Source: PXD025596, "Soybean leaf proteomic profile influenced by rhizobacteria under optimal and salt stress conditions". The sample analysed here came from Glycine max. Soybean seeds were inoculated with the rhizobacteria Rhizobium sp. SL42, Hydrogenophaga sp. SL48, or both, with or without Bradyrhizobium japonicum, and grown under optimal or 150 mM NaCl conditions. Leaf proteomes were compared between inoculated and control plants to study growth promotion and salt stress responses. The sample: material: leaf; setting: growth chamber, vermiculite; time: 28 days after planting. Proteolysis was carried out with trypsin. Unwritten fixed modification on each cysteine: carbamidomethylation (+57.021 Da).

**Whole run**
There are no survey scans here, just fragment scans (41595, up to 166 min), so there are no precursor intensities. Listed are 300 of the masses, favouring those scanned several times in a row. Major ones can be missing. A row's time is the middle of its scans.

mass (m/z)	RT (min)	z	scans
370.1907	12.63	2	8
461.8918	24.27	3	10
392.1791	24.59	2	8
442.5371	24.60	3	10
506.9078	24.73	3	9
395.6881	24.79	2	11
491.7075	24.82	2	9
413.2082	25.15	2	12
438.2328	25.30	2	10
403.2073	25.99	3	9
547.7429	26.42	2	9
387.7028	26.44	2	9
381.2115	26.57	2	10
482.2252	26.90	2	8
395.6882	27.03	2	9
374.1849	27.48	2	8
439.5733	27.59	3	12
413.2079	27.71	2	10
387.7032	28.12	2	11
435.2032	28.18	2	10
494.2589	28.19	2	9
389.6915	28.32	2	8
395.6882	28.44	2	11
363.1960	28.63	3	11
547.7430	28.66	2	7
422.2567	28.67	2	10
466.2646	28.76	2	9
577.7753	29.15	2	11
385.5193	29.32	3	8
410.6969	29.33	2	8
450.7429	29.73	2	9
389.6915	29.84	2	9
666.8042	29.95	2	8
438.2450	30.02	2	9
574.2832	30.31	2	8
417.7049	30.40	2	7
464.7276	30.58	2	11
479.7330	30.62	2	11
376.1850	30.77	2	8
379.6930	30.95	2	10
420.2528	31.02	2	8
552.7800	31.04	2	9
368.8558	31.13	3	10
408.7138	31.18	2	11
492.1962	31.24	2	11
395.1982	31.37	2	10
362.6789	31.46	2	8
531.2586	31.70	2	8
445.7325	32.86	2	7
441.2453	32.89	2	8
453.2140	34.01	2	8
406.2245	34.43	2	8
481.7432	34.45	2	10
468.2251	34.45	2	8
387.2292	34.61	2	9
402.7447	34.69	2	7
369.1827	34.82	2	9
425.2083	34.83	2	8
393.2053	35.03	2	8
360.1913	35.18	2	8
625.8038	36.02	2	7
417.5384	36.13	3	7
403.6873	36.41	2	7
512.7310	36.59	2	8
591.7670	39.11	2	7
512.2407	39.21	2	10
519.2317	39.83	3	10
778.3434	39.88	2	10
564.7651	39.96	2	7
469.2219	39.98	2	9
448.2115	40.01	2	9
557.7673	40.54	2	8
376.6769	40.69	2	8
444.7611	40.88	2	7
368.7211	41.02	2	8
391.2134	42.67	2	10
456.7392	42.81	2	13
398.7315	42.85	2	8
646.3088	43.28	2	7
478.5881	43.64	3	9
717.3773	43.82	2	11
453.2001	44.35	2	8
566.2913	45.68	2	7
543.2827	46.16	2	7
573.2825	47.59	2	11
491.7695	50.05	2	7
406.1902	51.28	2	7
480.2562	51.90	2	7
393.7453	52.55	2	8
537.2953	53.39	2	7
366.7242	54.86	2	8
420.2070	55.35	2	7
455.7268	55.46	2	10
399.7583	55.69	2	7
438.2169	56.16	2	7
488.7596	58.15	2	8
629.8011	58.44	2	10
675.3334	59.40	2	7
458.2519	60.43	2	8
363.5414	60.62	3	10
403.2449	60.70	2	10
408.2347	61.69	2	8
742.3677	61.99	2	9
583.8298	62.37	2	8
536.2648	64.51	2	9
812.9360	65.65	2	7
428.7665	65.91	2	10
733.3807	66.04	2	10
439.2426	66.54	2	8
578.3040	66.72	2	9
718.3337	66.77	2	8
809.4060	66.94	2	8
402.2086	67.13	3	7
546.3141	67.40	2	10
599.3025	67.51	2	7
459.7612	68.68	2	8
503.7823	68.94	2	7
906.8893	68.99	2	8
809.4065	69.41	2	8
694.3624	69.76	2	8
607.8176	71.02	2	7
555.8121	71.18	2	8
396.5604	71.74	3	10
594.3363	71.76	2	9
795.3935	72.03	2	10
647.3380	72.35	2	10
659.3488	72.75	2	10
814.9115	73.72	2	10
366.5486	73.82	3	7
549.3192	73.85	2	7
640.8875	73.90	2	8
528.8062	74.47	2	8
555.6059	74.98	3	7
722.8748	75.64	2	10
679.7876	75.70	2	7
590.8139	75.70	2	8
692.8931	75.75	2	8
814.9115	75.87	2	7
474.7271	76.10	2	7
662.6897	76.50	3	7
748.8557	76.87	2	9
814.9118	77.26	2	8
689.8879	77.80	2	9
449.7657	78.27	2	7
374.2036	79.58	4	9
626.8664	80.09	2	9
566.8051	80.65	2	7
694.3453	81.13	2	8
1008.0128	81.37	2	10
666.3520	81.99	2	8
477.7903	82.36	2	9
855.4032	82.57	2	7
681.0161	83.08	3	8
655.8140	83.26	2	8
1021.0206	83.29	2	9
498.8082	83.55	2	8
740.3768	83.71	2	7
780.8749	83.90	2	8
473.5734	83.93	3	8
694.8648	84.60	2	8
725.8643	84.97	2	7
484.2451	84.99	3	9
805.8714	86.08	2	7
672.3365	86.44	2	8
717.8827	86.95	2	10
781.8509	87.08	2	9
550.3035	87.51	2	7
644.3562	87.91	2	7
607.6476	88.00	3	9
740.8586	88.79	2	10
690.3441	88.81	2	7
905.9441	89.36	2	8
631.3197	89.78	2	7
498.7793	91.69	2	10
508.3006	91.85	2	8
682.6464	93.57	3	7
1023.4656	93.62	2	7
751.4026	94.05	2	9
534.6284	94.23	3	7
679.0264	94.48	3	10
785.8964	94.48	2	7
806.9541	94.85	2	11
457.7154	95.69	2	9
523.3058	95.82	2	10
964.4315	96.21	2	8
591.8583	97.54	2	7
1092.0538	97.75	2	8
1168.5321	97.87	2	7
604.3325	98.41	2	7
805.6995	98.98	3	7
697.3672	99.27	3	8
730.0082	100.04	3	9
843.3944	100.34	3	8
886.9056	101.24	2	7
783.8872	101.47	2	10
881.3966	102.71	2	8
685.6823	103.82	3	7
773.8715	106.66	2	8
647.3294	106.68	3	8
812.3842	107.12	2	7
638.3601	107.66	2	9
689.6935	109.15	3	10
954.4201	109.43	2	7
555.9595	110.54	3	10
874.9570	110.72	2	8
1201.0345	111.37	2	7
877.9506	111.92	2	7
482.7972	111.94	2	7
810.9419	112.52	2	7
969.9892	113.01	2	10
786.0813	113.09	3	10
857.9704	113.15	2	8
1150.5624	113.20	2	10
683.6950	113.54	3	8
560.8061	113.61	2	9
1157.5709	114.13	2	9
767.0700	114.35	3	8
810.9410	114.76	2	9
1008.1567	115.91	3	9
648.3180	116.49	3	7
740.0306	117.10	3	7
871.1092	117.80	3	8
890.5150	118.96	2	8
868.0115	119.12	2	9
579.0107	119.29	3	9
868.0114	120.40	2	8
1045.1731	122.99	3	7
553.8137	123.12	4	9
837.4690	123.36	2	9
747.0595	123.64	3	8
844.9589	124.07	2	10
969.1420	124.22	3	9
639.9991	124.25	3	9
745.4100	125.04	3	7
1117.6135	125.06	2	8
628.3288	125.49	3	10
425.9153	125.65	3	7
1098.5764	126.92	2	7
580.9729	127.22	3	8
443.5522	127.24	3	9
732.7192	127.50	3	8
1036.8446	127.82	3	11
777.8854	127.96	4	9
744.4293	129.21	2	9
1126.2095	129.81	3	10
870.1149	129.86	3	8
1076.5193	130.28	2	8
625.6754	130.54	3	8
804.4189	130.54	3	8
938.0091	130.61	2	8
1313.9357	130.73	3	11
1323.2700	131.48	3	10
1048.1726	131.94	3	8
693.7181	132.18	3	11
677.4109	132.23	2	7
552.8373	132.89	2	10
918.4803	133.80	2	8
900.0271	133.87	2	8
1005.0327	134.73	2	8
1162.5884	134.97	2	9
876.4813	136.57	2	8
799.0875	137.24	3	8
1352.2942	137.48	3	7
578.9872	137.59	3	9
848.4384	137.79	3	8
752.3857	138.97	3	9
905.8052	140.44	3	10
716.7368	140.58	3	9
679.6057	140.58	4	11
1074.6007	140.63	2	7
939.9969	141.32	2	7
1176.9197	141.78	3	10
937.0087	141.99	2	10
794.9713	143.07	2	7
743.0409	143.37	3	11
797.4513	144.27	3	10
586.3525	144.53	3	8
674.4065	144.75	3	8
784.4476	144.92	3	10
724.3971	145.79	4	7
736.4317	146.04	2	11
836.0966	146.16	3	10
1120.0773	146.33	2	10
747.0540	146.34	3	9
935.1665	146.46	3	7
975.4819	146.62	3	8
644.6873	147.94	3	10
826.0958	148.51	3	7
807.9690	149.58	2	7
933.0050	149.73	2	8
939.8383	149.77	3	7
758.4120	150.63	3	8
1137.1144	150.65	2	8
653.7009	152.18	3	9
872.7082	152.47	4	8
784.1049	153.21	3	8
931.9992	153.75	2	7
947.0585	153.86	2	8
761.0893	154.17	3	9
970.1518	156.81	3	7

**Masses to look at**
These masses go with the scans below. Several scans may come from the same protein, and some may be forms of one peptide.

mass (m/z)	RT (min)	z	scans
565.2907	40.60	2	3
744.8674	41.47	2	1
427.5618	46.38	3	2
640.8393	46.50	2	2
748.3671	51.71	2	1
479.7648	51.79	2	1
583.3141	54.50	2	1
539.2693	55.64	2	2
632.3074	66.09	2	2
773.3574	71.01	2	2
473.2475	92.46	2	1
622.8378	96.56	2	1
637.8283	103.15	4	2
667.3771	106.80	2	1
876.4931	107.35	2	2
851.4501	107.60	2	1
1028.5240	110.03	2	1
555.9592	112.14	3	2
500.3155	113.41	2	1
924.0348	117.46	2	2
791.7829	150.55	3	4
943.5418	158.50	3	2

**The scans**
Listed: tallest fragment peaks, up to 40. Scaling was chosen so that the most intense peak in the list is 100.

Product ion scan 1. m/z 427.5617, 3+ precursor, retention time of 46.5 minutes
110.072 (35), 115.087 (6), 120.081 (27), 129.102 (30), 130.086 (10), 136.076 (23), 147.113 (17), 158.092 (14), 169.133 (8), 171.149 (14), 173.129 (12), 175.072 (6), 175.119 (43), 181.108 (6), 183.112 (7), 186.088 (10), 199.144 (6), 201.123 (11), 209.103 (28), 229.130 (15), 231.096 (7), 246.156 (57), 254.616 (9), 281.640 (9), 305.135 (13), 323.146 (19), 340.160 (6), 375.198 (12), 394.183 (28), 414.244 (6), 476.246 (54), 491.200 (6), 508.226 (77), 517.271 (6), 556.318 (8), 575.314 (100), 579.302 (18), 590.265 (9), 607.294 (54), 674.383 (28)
What each peak is:
175.12  y1
246.16  y2
375.20  y3
476.25  y4
575.31  y5
674.38  y6
209.10  b2
323.15  b3
394.18  b4
508.23  b5
254.62  b5++
607.29  b6
158.09  y1-NH3
229.13  y2-NH3
305.14  b3-H2O
491.20  b5-NH3
590.27  b6-NH3
181.11  a2
579.30  a6
171.15  internal-VV-CO
173.13  internal-VT-CO
183.11  internal-VT-H2O
186.09  internal-AN
199.14  internal-VV
201.12  internal-VT
231.10  internal-TE
110.07  immonium H
Peptide call: HANANVVVTEAR
Chance of being right: 99%

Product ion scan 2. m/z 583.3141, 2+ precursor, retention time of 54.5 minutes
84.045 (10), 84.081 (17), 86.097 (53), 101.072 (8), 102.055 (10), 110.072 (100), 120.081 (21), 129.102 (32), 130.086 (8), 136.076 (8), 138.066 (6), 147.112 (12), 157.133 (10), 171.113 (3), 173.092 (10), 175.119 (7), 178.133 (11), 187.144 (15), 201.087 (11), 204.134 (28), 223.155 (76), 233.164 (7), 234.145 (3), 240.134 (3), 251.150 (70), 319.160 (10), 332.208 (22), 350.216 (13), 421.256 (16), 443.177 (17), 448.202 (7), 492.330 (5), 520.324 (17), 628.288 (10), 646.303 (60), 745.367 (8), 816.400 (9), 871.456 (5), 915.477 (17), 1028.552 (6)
What each peak is:
147.11  y1
204.13  y2
319.16  y3
448.20  y4
646.30  y6
745.37  y7
915.48  y9
1028.55  y10
251.15  b2
350.22  b3
421.26  b4
520.32  b5
129.10  y1-H2O
130.09  y1-NH3
628.29  y6-H2O
332.21  b3-H2O
223.16  a2
492.33  a5
171.11  internal-VA
443.18  internal-PTED
84.05  immonium E-H2O
84.08  immonium K-NH3
86.10  immonium L/I
102.06  immonium E
110.07  immonium H
Peptide call: HLVAVPTEDGK
Chance of being right: 99%

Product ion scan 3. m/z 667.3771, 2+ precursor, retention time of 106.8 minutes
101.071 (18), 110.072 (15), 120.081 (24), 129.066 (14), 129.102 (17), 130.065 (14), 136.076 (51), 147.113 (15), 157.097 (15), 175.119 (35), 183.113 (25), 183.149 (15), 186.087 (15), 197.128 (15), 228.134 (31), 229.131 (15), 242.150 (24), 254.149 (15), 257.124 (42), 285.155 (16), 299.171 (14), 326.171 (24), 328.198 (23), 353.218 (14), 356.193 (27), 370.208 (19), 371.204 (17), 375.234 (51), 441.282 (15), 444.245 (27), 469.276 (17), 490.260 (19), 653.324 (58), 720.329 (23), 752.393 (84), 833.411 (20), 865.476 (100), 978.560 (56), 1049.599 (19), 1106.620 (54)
What each peak is:
175.12  y1
375.23  y3
490.26  y4
653.32  y5
752.39  y6
865.48  y7
978.56  y8
1049.60  y9
1106.62  y10
129.07  b2
228.13  b3
285.16  b4
356.19  b5
469.28  b6
101.07  a2
328.20  a5
441.28  a6
129.10  internal-VG-CO
157.10  internal-VG
242.15  internal-GAL
299.17  internal-AVGA
136.08  immonium Y
Peptide call: GAVGALLVYDVTR
Chance of being right: 75%
Other possibilities: GAVGALLVYDISR - 25%

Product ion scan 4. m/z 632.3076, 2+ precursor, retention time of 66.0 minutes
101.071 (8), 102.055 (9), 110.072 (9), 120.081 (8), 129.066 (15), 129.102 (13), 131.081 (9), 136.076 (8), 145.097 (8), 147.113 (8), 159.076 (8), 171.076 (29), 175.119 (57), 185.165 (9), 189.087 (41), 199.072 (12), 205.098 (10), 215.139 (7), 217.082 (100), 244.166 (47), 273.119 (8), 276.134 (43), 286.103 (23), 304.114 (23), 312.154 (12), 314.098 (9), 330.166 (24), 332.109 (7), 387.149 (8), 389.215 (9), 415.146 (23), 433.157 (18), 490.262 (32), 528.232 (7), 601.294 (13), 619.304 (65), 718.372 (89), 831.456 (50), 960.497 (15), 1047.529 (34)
What each peak is:
175.12  y1
389.22  y3
490.26  y4
619.30  y5
718.37  y6
831.46  y7
960.50  y8
1047.53  y9
217.08  b2
304.11  b3
433.16  b4
273.12  y2-NH3
601.29  y5-H2O
199.07  b2-H2O
286.10  b3-H2O
415.15  b4-H2O
528.23  b5-H2O
189.09  a2
312.15  internal-SEL-H2O
314.10  internal-DSE-H2O
330.17  internal-SEL
332.11  internal-DSE
102.06  immonium E
Peptide call: TDSELVETVDR
Chance of being right: 99%

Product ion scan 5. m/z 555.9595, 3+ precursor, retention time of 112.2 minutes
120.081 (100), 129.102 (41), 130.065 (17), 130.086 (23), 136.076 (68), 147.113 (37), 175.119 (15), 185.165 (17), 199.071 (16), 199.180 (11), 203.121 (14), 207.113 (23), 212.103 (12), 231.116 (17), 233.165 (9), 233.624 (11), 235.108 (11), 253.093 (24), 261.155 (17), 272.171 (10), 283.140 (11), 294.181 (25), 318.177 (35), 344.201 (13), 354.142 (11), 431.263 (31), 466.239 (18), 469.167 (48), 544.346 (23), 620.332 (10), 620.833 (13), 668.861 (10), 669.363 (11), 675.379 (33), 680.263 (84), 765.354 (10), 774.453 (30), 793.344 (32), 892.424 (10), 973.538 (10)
What each peak is:
147.11  y1
261.16  y2
318.18  y3
431.26  y4
544.35  y5
675.38  y6
774.45  y7
253.09  b2
354.14  b3
469.17  b4
680.26  b6
793.34  b7
892.42  b8
129.10  y1-H2O
130.09  y1-NH3
765.35  a7
203.12  internal-VM-CO
212.10  internal-PN
231.12  internal-VM
344.20  internal-VML
Peptide call: DHTDPNIVVMLIGNK
Chance of being right: 99%

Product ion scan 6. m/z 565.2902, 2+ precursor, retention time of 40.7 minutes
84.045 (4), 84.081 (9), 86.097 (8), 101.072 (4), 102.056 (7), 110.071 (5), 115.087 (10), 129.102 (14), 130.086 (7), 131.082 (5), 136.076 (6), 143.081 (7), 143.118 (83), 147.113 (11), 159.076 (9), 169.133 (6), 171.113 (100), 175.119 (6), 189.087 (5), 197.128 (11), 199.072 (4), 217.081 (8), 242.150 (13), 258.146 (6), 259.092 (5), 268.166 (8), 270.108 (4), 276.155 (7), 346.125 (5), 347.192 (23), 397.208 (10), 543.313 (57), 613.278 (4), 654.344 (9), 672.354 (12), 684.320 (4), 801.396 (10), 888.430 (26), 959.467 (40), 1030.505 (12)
What each peak is:
147.11  y1
276.16  y2
347.19  y3
543.31  y5
672.35  y6
801.40  y7
888.43  y8
959.47  y9
1030.51  y10
171.11  b2
242.15  b3
684.32  b7
129.10  y1-H2O
130.09  y1-NH3
258.15  y2-H2O
654.34  y6-H2O
143.12  a2
115.09  internal-AA-CO
131.08  internal-AS-CO
143.08  internal-AA
159.08  internal-AS
169.13  internal-PV-CO
189.09  internal-SE-CO
197.13  internal-PV
199.07  internal-SE-H2O
217.08  internal-SE
259.09  internal-EE
268.17  internal-PVA
346.13  internal-SEE
397.21  internal-EPVA
84.05  immonium E-H2O
84.08  immonium K-NH3
102.06  immonium E
Peptide call: VAASEEPVAEK
Chance of being right: 99%

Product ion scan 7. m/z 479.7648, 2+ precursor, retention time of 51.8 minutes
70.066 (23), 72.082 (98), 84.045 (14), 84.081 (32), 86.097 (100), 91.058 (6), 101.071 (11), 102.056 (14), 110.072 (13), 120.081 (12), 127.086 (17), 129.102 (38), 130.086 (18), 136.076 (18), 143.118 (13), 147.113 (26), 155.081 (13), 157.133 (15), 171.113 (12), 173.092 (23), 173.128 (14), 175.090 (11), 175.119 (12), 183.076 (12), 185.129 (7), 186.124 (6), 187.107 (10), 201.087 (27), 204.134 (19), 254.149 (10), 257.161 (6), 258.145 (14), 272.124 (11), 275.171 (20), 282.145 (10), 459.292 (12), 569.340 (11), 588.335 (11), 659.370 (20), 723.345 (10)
What each peak is:
147.11  y1
275.17  y2
459.29  y4
588.34  y5
659.37  y6
201.09  b2
129.10  y1-H2O
130.09  y1-NH3
257.16  y2-H2O
258.15  y2-NH3
183.08  b2-H2O
282.15  b3-H2O
102.06  a1
173.09  a2
143.12  internal-AV-CO
157.13  internal-AL-CO
171.11  internal-AV
185.13  internal-AL
272.12  internal-AEA
72.08  immonium V
84.05  immonium E-H2O
84.08  immonium K-NH3
86.10  immonium L/I
101.07  immonium Q
Peptide call: EAVAEALQK
Chance of being right: 99%

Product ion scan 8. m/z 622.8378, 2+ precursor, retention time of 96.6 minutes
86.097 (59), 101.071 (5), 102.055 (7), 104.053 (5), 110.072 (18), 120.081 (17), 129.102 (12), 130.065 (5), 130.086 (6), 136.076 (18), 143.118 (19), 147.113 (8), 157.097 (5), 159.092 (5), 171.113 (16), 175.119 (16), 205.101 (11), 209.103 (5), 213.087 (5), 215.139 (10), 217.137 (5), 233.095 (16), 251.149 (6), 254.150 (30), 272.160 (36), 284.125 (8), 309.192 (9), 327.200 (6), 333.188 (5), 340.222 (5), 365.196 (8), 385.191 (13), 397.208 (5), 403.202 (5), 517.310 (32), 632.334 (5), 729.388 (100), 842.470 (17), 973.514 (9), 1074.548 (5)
What each peak is:
175.12  y1
333.19  y3
517.31  y5
632.33  y6
729.39  y7
365.20  y7++
842.47  y8
973.51  y9
1074.55  y10
171.11  b2
272.16  b3
403.20  b4
254.15  b3-H2O
385.19  b4-H2O
143.12  a2
205.10  internal-TM-CO
213.09  internal-PD
215.14  internal-LT
233.10  internal-TM
284.13  internal-PDA
397.21  internal-LPDA
86.10  immonium L/I
104.05  immonium M
Peptide call: GLTMLPDAISAR
Chance of being right: 99%

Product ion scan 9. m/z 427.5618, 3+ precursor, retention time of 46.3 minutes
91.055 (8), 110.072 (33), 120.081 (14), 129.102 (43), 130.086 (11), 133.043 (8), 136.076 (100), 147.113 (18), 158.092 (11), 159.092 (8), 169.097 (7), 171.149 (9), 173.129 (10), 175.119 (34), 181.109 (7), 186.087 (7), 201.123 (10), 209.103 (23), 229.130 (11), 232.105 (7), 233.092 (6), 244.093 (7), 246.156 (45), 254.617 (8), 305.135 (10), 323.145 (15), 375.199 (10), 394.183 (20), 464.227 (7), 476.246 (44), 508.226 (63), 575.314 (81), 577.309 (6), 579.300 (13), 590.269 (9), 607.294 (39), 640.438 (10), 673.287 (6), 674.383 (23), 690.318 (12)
The same precursor as scan 1 and at about the same time. Recurring here: scan 1's b5++, b6, y1, y2, y3, y4, y5 and y6.
What each peak is:
175.12  y1
246.16  y2
375.20  y3
476.25  y4
575.31  y5
674.38  y6
209.10  b2
323.15  b3
394.18  b4
508.23  b5
254.62  b5++
607.29  b6
158.09  y1-NH3
229.13  y2-NH3
305.14  b3-H2O
590.27  b6-NH3
181.11  a2
579.30  a6
173.13  internal-VT-CO
186.09  internal-AN
201.12  internal-VT
110.07  immonium H
Peptide call: HANANVVVTEAR
Chance of being right: 99%

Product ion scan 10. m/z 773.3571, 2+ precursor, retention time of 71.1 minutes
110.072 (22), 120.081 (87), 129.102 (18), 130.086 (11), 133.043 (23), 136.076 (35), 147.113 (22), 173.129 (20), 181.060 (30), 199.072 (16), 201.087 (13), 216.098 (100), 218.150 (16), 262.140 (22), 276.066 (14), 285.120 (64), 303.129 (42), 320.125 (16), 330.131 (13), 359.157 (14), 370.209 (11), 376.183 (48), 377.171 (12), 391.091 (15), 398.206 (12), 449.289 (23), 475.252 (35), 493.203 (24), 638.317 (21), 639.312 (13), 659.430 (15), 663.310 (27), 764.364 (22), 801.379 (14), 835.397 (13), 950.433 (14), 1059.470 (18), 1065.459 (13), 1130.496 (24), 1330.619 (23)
What each peak is:
147.11  y1
262.14  y2
376.18  y3
475.25  y4
638.32  y5
801.38  y6
1059.47  y8
1130.50  y9
1330.62  y11
216.10  b2
303.13  b3
129.10  y1-H2O
130.09  y1-NH3
359.16  y3-NH3
199.07  b2-NH3
285.12  b3-H2O
398.21  b4-H2O
201.09  internal-AE
330.13  internal-AEE
136.08  immonium Y
Peptide call: SQSLAEEYYVNDK
Chance of being right: 99%

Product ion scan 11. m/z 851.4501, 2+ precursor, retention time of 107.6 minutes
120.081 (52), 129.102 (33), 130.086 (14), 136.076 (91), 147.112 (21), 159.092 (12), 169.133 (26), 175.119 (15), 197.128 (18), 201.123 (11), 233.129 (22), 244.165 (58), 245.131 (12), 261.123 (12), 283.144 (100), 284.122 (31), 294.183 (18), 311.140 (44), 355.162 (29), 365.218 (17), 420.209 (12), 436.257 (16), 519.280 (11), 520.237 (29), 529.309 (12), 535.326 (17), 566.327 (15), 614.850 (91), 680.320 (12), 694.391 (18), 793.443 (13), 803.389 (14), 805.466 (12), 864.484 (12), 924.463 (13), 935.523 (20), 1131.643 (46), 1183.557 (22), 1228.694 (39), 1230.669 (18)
What each peak is:
147.11  y1
244.17  y2
793.44  y7
864.48  y8
935.52  y9
1131.64  y11
566.33  y11++
1228.69  y12
614.85  y12++
311.14  b2
129.10  y1-H2O
130.09  y1-NH3
283.14  a2
169.13  internal-PV-CO
197.13  internal-PV
201.12  internal-SI
233.13  internal-YP-CO
261.12  internal-YP
294.18  internal-PPV
365.22  internal-PPVA
436.26  internal-PPVAA
535.33  internal-PPVAAV
120.08  immonium F
136.08  immonium Y
Peptide call: FYYPPVAAVSISYPK
Chance of being right: 99%

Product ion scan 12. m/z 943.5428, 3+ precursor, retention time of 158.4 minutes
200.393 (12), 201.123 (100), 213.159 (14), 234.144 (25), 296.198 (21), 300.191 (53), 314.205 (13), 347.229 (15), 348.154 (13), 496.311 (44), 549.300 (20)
What each peak is:
234.14  y2
347.23  y3
201.12  b2
300.19  b3
549.30  y12-NH3++
496.31  b5-H2O
213.16  internal-VL
296.20  internal-VLT-H2O
314.21  internal-VLT
348.15  internal-PSY
Peptide call: TVVLTIPSYVASTLLRPLSAAAADALSK
Chance of being right: 60%

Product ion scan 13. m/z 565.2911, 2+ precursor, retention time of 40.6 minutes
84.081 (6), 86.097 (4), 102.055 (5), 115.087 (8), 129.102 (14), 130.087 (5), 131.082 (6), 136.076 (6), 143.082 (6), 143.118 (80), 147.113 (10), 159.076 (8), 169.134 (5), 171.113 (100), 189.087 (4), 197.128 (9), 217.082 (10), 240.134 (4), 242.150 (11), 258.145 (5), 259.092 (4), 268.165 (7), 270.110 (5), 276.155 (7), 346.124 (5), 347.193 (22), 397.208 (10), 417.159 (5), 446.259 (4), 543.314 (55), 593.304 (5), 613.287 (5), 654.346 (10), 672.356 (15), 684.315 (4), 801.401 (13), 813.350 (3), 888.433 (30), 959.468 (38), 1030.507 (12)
The same precursor as scan 6 and at about the same time. The peaks in common include that scan's y2, y3, y5, y6, y7, y8, y9 and y10.
What each peak is:
147.11  y1
276.16  y2
347.19  y3
446.26  y4
543.31  y5
672.36  y6
801.40  y7
888.43  y8
959.47  y9
1030.51  y10
171.11  b2
242.15  b3
684.32  b7
129.10  y1-H2O
130.09  y1-NH3
258.15  y2-H2O
654.35  y6-H2O
143.12  a2
115.09  internal-AA-CO
131.08  internal-AS-CO
143.08  internal-AA
159.08  internal-AS
169.13  internal-PV-CO
189.09  internal-SE-CO
197.13  internal-PV
217.08  internal-SE
259.09  internal-EE
268.17  internal-PVA
346.12  internal-SEE
397.21  internal-EPVA
417.16  internal-ASEE
84.08  immonium K-NH3
102.06  immonium E
Peptide call: VAASEEPVAEK
Chance of being right: 99%

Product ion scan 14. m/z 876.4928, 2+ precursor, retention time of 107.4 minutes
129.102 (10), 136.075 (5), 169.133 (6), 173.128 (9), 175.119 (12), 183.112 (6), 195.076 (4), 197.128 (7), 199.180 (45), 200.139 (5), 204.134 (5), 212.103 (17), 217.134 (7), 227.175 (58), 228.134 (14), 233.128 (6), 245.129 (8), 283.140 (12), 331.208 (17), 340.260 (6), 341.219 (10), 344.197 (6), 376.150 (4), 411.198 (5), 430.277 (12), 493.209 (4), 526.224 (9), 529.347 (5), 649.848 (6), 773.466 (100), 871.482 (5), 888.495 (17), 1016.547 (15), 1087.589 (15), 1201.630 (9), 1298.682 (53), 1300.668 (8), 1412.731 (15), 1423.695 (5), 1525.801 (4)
What each peak is:
175.12  y1
331.21  y3
430.28  y4
529.35  y5
773.47  y7
888.50  y8
1016.55  y9
1087.59  y10
1201.63  y11
1298.68  y12
649.85  y12++
1412.73  y13
1525.80  y14
227.18  b2
340.26  b3
199.18  a2
200.14  internal-IN-CO
212.10  internal-NP
217.13  internal-PF-CO
228.13  internal-IN
245.13  internal-PF
283.14  internal-PNA
341.22  internal-LIN
344.20  internal-PFV
411.20  internal-PNAQ
526.22  internal-PNAQD
Peptide call: ILINPNAQDPFVVGVR
Chance of being right: 99%

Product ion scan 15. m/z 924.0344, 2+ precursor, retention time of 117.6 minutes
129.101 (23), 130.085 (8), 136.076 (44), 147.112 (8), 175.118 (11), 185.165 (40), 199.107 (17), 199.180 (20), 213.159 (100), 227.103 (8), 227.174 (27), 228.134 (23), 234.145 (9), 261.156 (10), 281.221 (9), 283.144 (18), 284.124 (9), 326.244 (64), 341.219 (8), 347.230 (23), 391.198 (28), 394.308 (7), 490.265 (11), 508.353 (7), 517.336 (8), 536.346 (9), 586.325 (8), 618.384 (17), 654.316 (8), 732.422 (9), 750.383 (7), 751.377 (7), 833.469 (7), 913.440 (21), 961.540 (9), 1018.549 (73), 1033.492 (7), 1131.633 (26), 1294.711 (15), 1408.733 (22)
What each peak is:
147.11  y1
234.15  y2
347.23  y3
517.34  y5
618.38  y6
732.42  y7
833.47  y8
961.54  y10
1018.55  y11
1131.63  y12
1294.71  y13
1408.73  y14
213.16  b2
326.24  b3
129.10  y1-H2O
130.09  y1-NH3
536.35  b5-NH3
185.17  a2
199.18  internal-LL-CO
227.17  internal-LL
228.13  internal-LN
341.22  internal-LLN
391.20  internal-LNY
136.08  immonium Y
Peptide call: VLLLNYIGGATNTGILSK
Chance of being right: 99%

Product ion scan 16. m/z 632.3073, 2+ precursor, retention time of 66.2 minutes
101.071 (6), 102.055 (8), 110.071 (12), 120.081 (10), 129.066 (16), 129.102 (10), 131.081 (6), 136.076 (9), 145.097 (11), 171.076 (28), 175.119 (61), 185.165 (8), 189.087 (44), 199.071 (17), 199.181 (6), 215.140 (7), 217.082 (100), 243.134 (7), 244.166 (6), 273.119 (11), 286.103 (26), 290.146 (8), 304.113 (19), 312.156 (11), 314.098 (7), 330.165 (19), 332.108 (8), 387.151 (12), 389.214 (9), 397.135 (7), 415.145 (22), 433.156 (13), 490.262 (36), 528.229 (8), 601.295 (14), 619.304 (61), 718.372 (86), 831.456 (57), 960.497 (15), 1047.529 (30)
Same precursor as scan 4 and at about the same time. Recurring here: that scan's y1, y3, y4, y5, y6, y7, y8 and y9.
What each peak is:
175.12  y1
290.15  y2
389.21  y3
490.26  y4
619.30  y5
718.37  y6
831.46  y7
960.50  y8
1047.53  y9
217.08  b2
304.11  b3
433.16  b4
273.12  y2-NH3
601.30  y5-H2O
199.07  b2-H2O
286.10  b3-H2O
415.15  b4-H2O
528.23  b5-H2O
189.09  a2
215.14  internal-EL-CO
243.13  internal-EL
312.16  internal-SEL-H2O
314.10  internal-DSE-H2O
330.17  internal-SEL
332.11  internal-DSE
102.06  immonium E
Peptide call: TDSELVETVDR
Chance of being right: 99%

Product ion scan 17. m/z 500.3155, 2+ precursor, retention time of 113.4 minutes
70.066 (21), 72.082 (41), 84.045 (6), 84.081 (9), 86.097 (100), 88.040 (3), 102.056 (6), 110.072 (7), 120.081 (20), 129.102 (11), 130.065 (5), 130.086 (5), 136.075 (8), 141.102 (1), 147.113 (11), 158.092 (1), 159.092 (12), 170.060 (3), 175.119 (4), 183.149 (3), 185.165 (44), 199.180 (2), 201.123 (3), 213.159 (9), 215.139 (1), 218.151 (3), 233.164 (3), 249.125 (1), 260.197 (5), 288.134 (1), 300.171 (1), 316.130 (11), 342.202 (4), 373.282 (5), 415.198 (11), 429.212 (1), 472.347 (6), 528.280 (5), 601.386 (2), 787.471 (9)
What each peak is:
147.11  y1
260.20  y2
373.28  y3
472.35  y4
601.39  y5
787.47  y6
213.16  b2
528.28  b4
129.10  y1-H2O
130.09  y1-NH3
185.17  a2
288.13  internal-WE-CO
300.17  internal-IW
316.13  internal-WE
342.20  internal-EVL
415.20  internal-WEV
429.21  internal-IWE
72.08  immonium V
84.05  immonium E-H2O
84.08  immonium K-NH3
86.10  immonium L/I
102.06  immonium E
159.09  immonium W
Peptide call: VIWEVLLK
Chance of being right: 99%

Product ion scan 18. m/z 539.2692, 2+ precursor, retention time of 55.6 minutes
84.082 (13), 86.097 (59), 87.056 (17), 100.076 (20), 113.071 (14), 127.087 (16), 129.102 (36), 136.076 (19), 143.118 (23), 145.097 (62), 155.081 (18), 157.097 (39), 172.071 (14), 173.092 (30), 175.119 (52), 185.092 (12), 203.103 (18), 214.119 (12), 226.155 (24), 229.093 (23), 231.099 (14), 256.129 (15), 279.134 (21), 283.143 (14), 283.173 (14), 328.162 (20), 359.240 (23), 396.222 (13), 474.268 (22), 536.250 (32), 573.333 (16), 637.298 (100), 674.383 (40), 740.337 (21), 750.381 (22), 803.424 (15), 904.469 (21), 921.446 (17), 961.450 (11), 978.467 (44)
What each peak is:
175.12  y1
536.25  y4
637.30  y5
750.38  y6
921.45  y8
978.47  y9
157.10  b2
214.12  b3
328.16  b4
961.45  y9-NH3
129.10  a2
172.07  internal-GN
185.09  internal-TT-H2O
203.10  internal-TT
229.09  internal-GGN
86.10  immonium L/I
87.06  immonium N
Peptide call: VGGNITTMER
Chance of being right: 99%
Likely interfering peptide: ATTETVDALR, charge 2, m/z 538.78; its peaks: b2 173.09, y3 359.24, y4 474.27, y5 573.33, y6 674.38, y7 803.42, y8 904.47

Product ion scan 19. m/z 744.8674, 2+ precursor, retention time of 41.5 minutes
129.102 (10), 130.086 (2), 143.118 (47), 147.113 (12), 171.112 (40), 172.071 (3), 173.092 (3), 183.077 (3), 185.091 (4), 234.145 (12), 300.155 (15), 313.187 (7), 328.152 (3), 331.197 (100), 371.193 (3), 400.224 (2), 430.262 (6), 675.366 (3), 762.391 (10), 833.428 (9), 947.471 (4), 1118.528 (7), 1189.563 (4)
What each peak is:
147.11  y1
234.15  y2
331.20  y3
430.26  y4
675.37  y7
762.39  y8
833.43  y9
947.47  y10
1118.53  y12
1189.56  y13
171.11  b2
300.16  b3
371.19  b4
129.10  y1-H2O
130.09  y1-NH3
313.19  y3-H2O
143.12  a2
172.07  internal-GN
185.09  internal-PS
Peptide call: AVEAGNNASSSAVPSK
Chance of being right: 99%

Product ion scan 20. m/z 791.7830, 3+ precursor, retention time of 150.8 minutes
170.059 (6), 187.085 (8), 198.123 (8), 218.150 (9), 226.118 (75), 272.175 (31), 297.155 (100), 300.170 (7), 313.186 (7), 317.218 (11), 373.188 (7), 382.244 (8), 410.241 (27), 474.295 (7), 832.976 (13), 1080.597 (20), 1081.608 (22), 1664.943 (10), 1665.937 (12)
What each peak is:
218.15  y2
317.22  y3
1080.60  y10
1664.94  y15
832.98  y15++
300.17  b2
272.18  a2
297.16  internal-PQA
313.19  internal-QAI
373.19  internal-PQF
410.24  internal-PQAI
1081.61  y10 isotope
1665.94  y15 isotope
Peptide call: LWPQAIPQFLVGHLDLLDVAK
Chance of being right: 90%

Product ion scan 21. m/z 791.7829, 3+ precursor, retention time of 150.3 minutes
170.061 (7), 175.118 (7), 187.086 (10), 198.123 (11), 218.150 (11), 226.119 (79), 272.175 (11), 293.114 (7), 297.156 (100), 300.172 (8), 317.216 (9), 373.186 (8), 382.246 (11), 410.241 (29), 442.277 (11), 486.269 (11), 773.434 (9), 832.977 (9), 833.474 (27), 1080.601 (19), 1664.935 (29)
Same precursor as scan 20 and at about the same time. The peaks in common include scan 20's b2, y2, y3, y10, y15 and y15++.
What each peak is:
218.15  y2
317.22  y3
773.43  y7
1080.60  y10
1664.94  y15
832.98  y15++
300.17  b2
272.18  a2
297.16  internal-PQA
373.19  internal-PQF
410.24  internal-PQAI
486.27  internal-IPQF
Peptide call: LWPQAIPQFLVGHLDLLDVAK
Chance of being right: 90%

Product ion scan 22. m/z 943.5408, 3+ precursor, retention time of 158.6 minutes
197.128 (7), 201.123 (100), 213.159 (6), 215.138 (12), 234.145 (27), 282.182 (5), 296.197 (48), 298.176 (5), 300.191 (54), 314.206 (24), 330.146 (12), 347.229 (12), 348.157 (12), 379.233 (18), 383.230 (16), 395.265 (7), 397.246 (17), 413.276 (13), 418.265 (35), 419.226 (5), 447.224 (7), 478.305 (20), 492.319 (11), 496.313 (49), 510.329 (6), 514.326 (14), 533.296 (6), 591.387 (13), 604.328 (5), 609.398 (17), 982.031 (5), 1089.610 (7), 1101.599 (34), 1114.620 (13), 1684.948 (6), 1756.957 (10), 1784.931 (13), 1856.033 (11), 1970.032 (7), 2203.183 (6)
What each peak is:
234.15  y2
347.23  y3
418.27  y4
533.30  y5
604.33  y6
1114.62  y12
1684.95  y17
1101.60  y22++
201.12  b2
300.19  b3
413.28  b4
514.33  b5
282.18  b3-H2O
395.27  b4-H2O
496.31  b5-H2O
609.40  b6-H2O
197.13  internal-LT-H2O
213.16  internal-VL
215.14  internal-LT
296.20  internal-VLT-H2O
298.18  internal-IPS
314.21  internal-VLT
330.15  internal-PSY-H2O
348.16  internal-PSY
447.22  internal-PSYV
Peptide call: TVVLTIPSYVASTLLRPLSAAAADALSK
Chance of being right: 90%

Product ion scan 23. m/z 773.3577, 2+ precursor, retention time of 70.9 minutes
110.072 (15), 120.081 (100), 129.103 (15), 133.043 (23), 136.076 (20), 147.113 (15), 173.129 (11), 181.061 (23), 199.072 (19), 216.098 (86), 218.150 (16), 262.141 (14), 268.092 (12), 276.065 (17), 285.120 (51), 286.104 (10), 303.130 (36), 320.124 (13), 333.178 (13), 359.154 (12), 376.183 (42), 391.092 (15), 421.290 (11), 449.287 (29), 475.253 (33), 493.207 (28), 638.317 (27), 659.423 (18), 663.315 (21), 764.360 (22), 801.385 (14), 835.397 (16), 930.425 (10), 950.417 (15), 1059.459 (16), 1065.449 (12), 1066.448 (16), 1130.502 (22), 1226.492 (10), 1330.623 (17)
The same precursor as scan 10 and at about the same time. Shared peaks include scan 10's y2, y3, y4, y5, y6, y8, y9 and y11.
What each peak is:
147.11  y1
262.14  y2
376.18  y3
475.25  y4
638.32  y5
801.39  y6
930.43  y7
1059.46  y8
1130.50  y9
1330.62  y11
216.10  b2
303.13  b3
129.10  y1-H2O
359.15  y3-NH3
199.07  b2-NH3
285.12  b3-H2O
286.10  b3-NH3
764.36  prec-H2O++
136.08  immonium Y
Peptide call: SQSLAEEYYVNDK
Chance of being right: 99%

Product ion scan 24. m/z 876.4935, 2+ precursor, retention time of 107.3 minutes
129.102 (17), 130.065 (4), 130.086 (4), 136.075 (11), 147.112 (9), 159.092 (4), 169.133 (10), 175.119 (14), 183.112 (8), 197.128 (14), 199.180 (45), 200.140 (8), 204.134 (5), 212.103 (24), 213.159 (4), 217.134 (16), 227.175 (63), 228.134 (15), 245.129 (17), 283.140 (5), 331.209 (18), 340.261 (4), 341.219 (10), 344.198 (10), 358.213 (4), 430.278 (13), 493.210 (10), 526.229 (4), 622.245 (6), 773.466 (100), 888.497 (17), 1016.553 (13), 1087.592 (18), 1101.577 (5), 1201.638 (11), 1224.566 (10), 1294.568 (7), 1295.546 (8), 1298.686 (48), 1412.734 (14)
The same precursor as scan 14 and at about the same time. Shared peaks include scan 14's y4, y7, y8, y9, y10, y11, y12 and y13.
What each peak is:
175.12  y1
331.21  y3
430.28  y4
773.47  y7
888.50  y8
1016.55  y9
1087.59  y10
1201.64  y11
1298.69  y12
1412.73  y13
227.18  b2
340.26  b3
199.18  a2
200.14  internal-IN-CO
212.10  internal-NP
217.13  internal-PF-CO
228.13  internal-IN
245.13  internal-PF
283.14  internal-PNA
341.22  internal-LIN
344.20  internal-PFV
526.23  internal-PNAQD
Peptide call: ILINPNAQDPFVVGVR
Chance of being right: 99%

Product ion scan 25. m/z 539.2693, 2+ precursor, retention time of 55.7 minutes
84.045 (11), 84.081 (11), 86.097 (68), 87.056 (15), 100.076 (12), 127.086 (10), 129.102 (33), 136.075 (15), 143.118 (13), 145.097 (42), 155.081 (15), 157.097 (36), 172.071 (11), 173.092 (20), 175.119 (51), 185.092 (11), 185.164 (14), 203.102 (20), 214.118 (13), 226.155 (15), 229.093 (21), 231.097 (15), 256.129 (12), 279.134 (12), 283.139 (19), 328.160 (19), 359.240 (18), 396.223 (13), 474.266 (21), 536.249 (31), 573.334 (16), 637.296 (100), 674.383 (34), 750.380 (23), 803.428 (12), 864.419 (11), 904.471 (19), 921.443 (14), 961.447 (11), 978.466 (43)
Same precursor as scan 18 and at about the same time. The peaks in common include that scan's b3, b4, y1, y4, y5, y6, y8 and y9.
What each peak is:
175.12  y1
536.25  y4
637.30  y5
750.38  y6
864.42  y7
921.44  y8
978.47  y9
157.10  b2
214.12  b3
328.16  b4
961.45  y9-NH3
129.10  a2
172.07  internal-GN
185.09  internal-TT-H2O
203.10  internal-TT
229.09  internal-GGN
84.05  immonium E-H2O
86.10  immonium L/I
87.06  immonium N
Peptide call: VGGNITTMER
Chance of being right: 99%
Likely interfering peptide: ATTETVDALR, charge 2, m/z 538.78; its peaks: b2 173.09, y3 359.24, y4 474.27, y5 573.33, y6 674.38, y7 803.43, y8 904.47

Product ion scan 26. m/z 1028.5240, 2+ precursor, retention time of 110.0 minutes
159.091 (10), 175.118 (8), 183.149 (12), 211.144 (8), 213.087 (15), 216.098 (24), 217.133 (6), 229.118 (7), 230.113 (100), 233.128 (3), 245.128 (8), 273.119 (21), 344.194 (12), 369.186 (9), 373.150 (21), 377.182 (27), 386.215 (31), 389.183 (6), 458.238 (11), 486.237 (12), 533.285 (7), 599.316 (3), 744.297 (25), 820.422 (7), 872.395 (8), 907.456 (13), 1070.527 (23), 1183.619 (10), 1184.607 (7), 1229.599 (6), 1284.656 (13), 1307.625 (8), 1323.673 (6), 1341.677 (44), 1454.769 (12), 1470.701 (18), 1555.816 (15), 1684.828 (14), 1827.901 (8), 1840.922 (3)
What each peak is:
175.12  y1
386.22  y3
533.29  y4
820.42  y7
907.46  y8
1070.53  y9
1183.62  y10
1284.66  y11
1341.68  y12
1454.77  y13
1555.82  y14
1684.83  y15
1840.92  y17
216.10  b2
273.12  b3
369.19  y3-NH3
1323.67  y12-H2O
245.13  a3
229.12  internal-VE
Peptide call: SQGVETLGTIYSSSLFPNR
Chance of being right: 99%

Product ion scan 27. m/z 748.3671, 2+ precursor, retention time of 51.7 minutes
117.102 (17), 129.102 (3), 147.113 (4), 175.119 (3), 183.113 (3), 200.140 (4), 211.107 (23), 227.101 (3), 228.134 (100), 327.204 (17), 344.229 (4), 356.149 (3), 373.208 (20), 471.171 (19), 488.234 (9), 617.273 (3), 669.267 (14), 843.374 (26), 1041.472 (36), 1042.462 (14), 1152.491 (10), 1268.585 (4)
What each peak is:
147.11  y1
373.21  y3
488.23  y4
617.27  y5
843.37  y7
1041.47  y9
1268.59  y11
228.13  b2
327.20  b3
129.10  y1-H2O
1152.49  y10-NH3
211.11  b2-NH3
200.14  a2
227.10  internal-PE
471.17  internal-PEED
Peptide call: VQVQPTPEEDPEK
Chance of being right: 99%

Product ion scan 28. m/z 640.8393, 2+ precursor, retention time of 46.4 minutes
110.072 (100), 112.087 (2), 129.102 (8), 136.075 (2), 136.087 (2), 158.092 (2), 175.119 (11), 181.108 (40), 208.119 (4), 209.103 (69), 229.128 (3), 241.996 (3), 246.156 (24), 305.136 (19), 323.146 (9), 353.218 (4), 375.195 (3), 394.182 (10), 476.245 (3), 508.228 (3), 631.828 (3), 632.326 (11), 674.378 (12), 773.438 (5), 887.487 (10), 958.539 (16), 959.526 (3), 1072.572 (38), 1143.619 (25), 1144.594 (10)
The same neutral mass as scan 9, at another charge and at about the same time. Shared peaks include scan 9's b3, b4, b5, y1, y2, y3, y4 and y6.
What each peak is:
175.12  y1
246.16  y2
375.20  y3
476.25  y4
674.38  y6
773.44  y7
887.49  y8
958.54  y9
1072.57  y10
1143.62  y11
209.10  b2
323.15  b3
394.18  b4
508.23  b5
158.09  y1-NH3
229.13  y2-NH3
305.14  b3-H2O
181.11  a2
631.83  prec-H2O++
632.33  prec-NH3++
110.07  immonium H
112.09  immonium R-NH3
Peptide call: HANANVVVTEAR
Chance of being right: 99%

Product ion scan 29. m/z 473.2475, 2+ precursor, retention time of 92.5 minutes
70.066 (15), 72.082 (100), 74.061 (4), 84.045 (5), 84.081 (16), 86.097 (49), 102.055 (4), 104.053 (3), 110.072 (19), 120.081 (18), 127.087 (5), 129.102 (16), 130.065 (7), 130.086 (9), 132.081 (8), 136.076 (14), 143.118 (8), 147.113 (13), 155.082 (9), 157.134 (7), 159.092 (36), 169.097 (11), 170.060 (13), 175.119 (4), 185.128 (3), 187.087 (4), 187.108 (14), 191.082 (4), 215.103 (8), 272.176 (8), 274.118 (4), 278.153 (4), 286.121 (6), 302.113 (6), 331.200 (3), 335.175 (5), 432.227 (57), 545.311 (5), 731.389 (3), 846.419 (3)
What each peak is:
147.11  y1
278.15  y2
335.18  y3
432.23  y4
545.31  y5
731.39  y6
846.42  y7
215.10  b2
129.10  y1-H2O
130.09  y1-NH3
187.11  a2
127.09  internal-PG-CO
155.08  internal-PG
274.12  internal-DW-CO
286.12  internal-PGM
302.11  internal-DW
70.07  immonium P
72.08  immonium V
84.08  immonium K-NH3
86.10  immonium L/I
104.05  immonium M
159.09  immonium W
Peptide call: VDWIPGMK
Chance of being right: 99%

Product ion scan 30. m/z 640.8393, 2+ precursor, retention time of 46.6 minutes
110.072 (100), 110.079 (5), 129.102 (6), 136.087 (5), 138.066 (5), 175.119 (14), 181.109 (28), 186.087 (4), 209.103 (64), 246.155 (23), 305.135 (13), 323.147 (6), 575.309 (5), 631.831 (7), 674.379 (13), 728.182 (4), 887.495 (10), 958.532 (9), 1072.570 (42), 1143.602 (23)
Same precursor as scan 28 and at about the same time. Recurring here: scan 28's b3, y1, y2, y6, y8, y9, y10 and y11.
What each peak is:
175.12  y1
246.16  y2
575.31  y5
674.38  y6
887.50  y8
958.53  y9
1072.57  y10
1143.60  y11
209.10  b2
323.15  b3
305.14  b3-H2O
181.11  a2
631.83  prec-H2O++
186.09  internal-AN
110.07  immonium H
Peptide call: HANANVVVTEAR
Chance of being right: 99%

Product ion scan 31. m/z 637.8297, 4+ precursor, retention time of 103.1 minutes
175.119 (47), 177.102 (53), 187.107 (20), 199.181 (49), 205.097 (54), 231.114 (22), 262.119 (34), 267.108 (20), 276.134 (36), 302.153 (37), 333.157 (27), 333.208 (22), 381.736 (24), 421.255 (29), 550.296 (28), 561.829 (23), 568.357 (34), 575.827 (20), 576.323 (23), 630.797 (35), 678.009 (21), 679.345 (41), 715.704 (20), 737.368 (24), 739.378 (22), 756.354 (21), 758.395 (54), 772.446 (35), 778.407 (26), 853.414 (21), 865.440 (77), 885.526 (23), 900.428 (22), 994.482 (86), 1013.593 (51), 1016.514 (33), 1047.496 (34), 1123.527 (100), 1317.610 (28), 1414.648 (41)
What each peak is:
175.12  y1
421.26  y3
550.30  y4
679.35  y5
778.41  y6
865.44  y7
994.48  y8
1123.53  y9
630.80  y10++
1317.61  y11
1414.65  y12
756.35  y13++
853.41  y15++
1016.51  y18++
678.01  y18+++
715.70  y19+++
739.38  y20+++
758.40  y21+++
276.13  b3
333.16  b4
177.10  internal-GF-CO
187.11  internal-SV
205.10  internal-GF
262.12  internal-GFG
267.11  internal-HE
Peptide call: AGFGALGIRPPPPGHEESVEEFVR
Chance of being right: 99%

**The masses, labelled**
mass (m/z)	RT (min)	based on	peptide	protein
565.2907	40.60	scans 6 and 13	VAASEEPVAEK	Cytochrome c oxidase subunit (I1JGV5)
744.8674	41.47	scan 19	AVEAGNNASSSAVPSK	Ras-related protein Rab11D (I1M3K1)
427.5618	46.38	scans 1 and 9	HANANVVVTEAR	Protoporphyrinogen oxidase (A0A0R4J461)
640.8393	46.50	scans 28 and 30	HANANVVVTEAR	Protoporphyrinogen oxidase (A0A0R4J461)
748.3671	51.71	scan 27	VQVQPTPEEDPEK	valine--tRNA ligase (A0A0R0I5G1)
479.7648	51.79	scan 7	EAVAEALQK	valine--tRNA ligase (A0A0R0I5G1)
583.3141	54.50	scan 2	HLVAVPTEDGK	Ras-related protein Rab11D (I1M3K1)
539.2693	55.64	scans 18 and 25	VGGNITTMER	Protoporphyrinogen oxidase (A0A0R4J461)
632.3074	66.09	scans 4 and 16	TDSELVETVDR	Protoporphyrinogen oxidase (A0A0R4J461)
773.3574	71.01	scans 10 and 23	SQSLAEEYYVNDK	Cytochrome c oxidase subunit (I1JGV5)
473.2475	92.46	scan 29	VDWIPGMK	Glycosyltransferase (I1N6G2)
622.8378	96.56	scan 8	GLTMLPDAISAR	Protoporphyrinogen oxidase (A0A0R4J461)
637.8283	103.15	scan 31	AGFGALGIRPPPPGHEESVEEFVR	Protoporphyrinogen oxidase (A0A0R4J461)
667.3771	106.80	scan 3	GAVGALLVYDVTR (uncertain)	Ras-related protein Rab11D (I1M3K1), if the peptide is right
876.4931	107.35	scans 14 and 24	ILINPNAQDPFVVGVR	Protoporphyrinogen oxidase (A0A0R4J461)
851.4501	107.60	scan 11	FYYPPVAAVSISYPK	Protoporphyrinogen oxidase (A0A0R4J461)
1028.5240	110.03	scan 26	SQGVETLGTIYSSSLFPNR	Protoporphyrinogen oxidase (A0A0R4J461)
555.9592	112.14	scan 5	DHTDPNIVVMLIGNK	Ras-related protein Rab11D (I1M3K1)
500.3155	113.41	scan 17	VIWEVLLK	Glycosyltransferase (I1N6G2)
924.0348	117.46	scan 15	VLLLNYIGGATNTGILSK	Protoporphyrinogen oxidase (A0A0R4J461)
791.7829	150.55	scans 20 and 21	LWPQAIPQFLVGHLDLLDVAK	Protoporphyrinogen oxidase (A0A0R4J461)
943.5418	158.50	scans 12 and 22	TVVLTIPSYVASTLLRPLSAAAADALSK	Protoporphyrinogen oxidase (A0A0R4J461)

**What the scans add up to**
- Scans 1, 4, 8, 9, 11, 14, 15, 16, 18, 20, 21, 22, 24, 25, 26, 28, 30 and 31: 11 peptides of Protoporphyrinogen oxidase (LOC100810190, A0A0R4J461). These scans cover residues 87-98, 101-110, 182-205, 288-299, 338-380, 403-421, 427-455 and 460-496 of its 543 residues. Scan 12 may belong here too.
- Scans 2, 5 and 19: 3 peptides of Ras-related protein Rab11D (GLYMA_13G289300, I1M3K1). These scans cover residues 113-127, 132-142 and 182-197 of its 218 residues. Scan 3 may belong here too.
- Scans 6, 10, 13 and 23: 2 peptides of Cytochrome c oxidase subunit (LOC100306272, I1JGV5). These scans cover residues 8-20 and 39-49 of its 174 residues.
- Scans 7 and 27: 2 peptides of valine--tRNA ligase (LOC100798111, A0A0R0I5G1). These scans cover residues 51-63 and 471-479 of its 1088 residues.
- Scans 17 and 29: 2 peptides of Glycosyltransferase (LOC100798148, I1N6G2). These scans cover residues 188-195 and 475-482 of its 484 residues.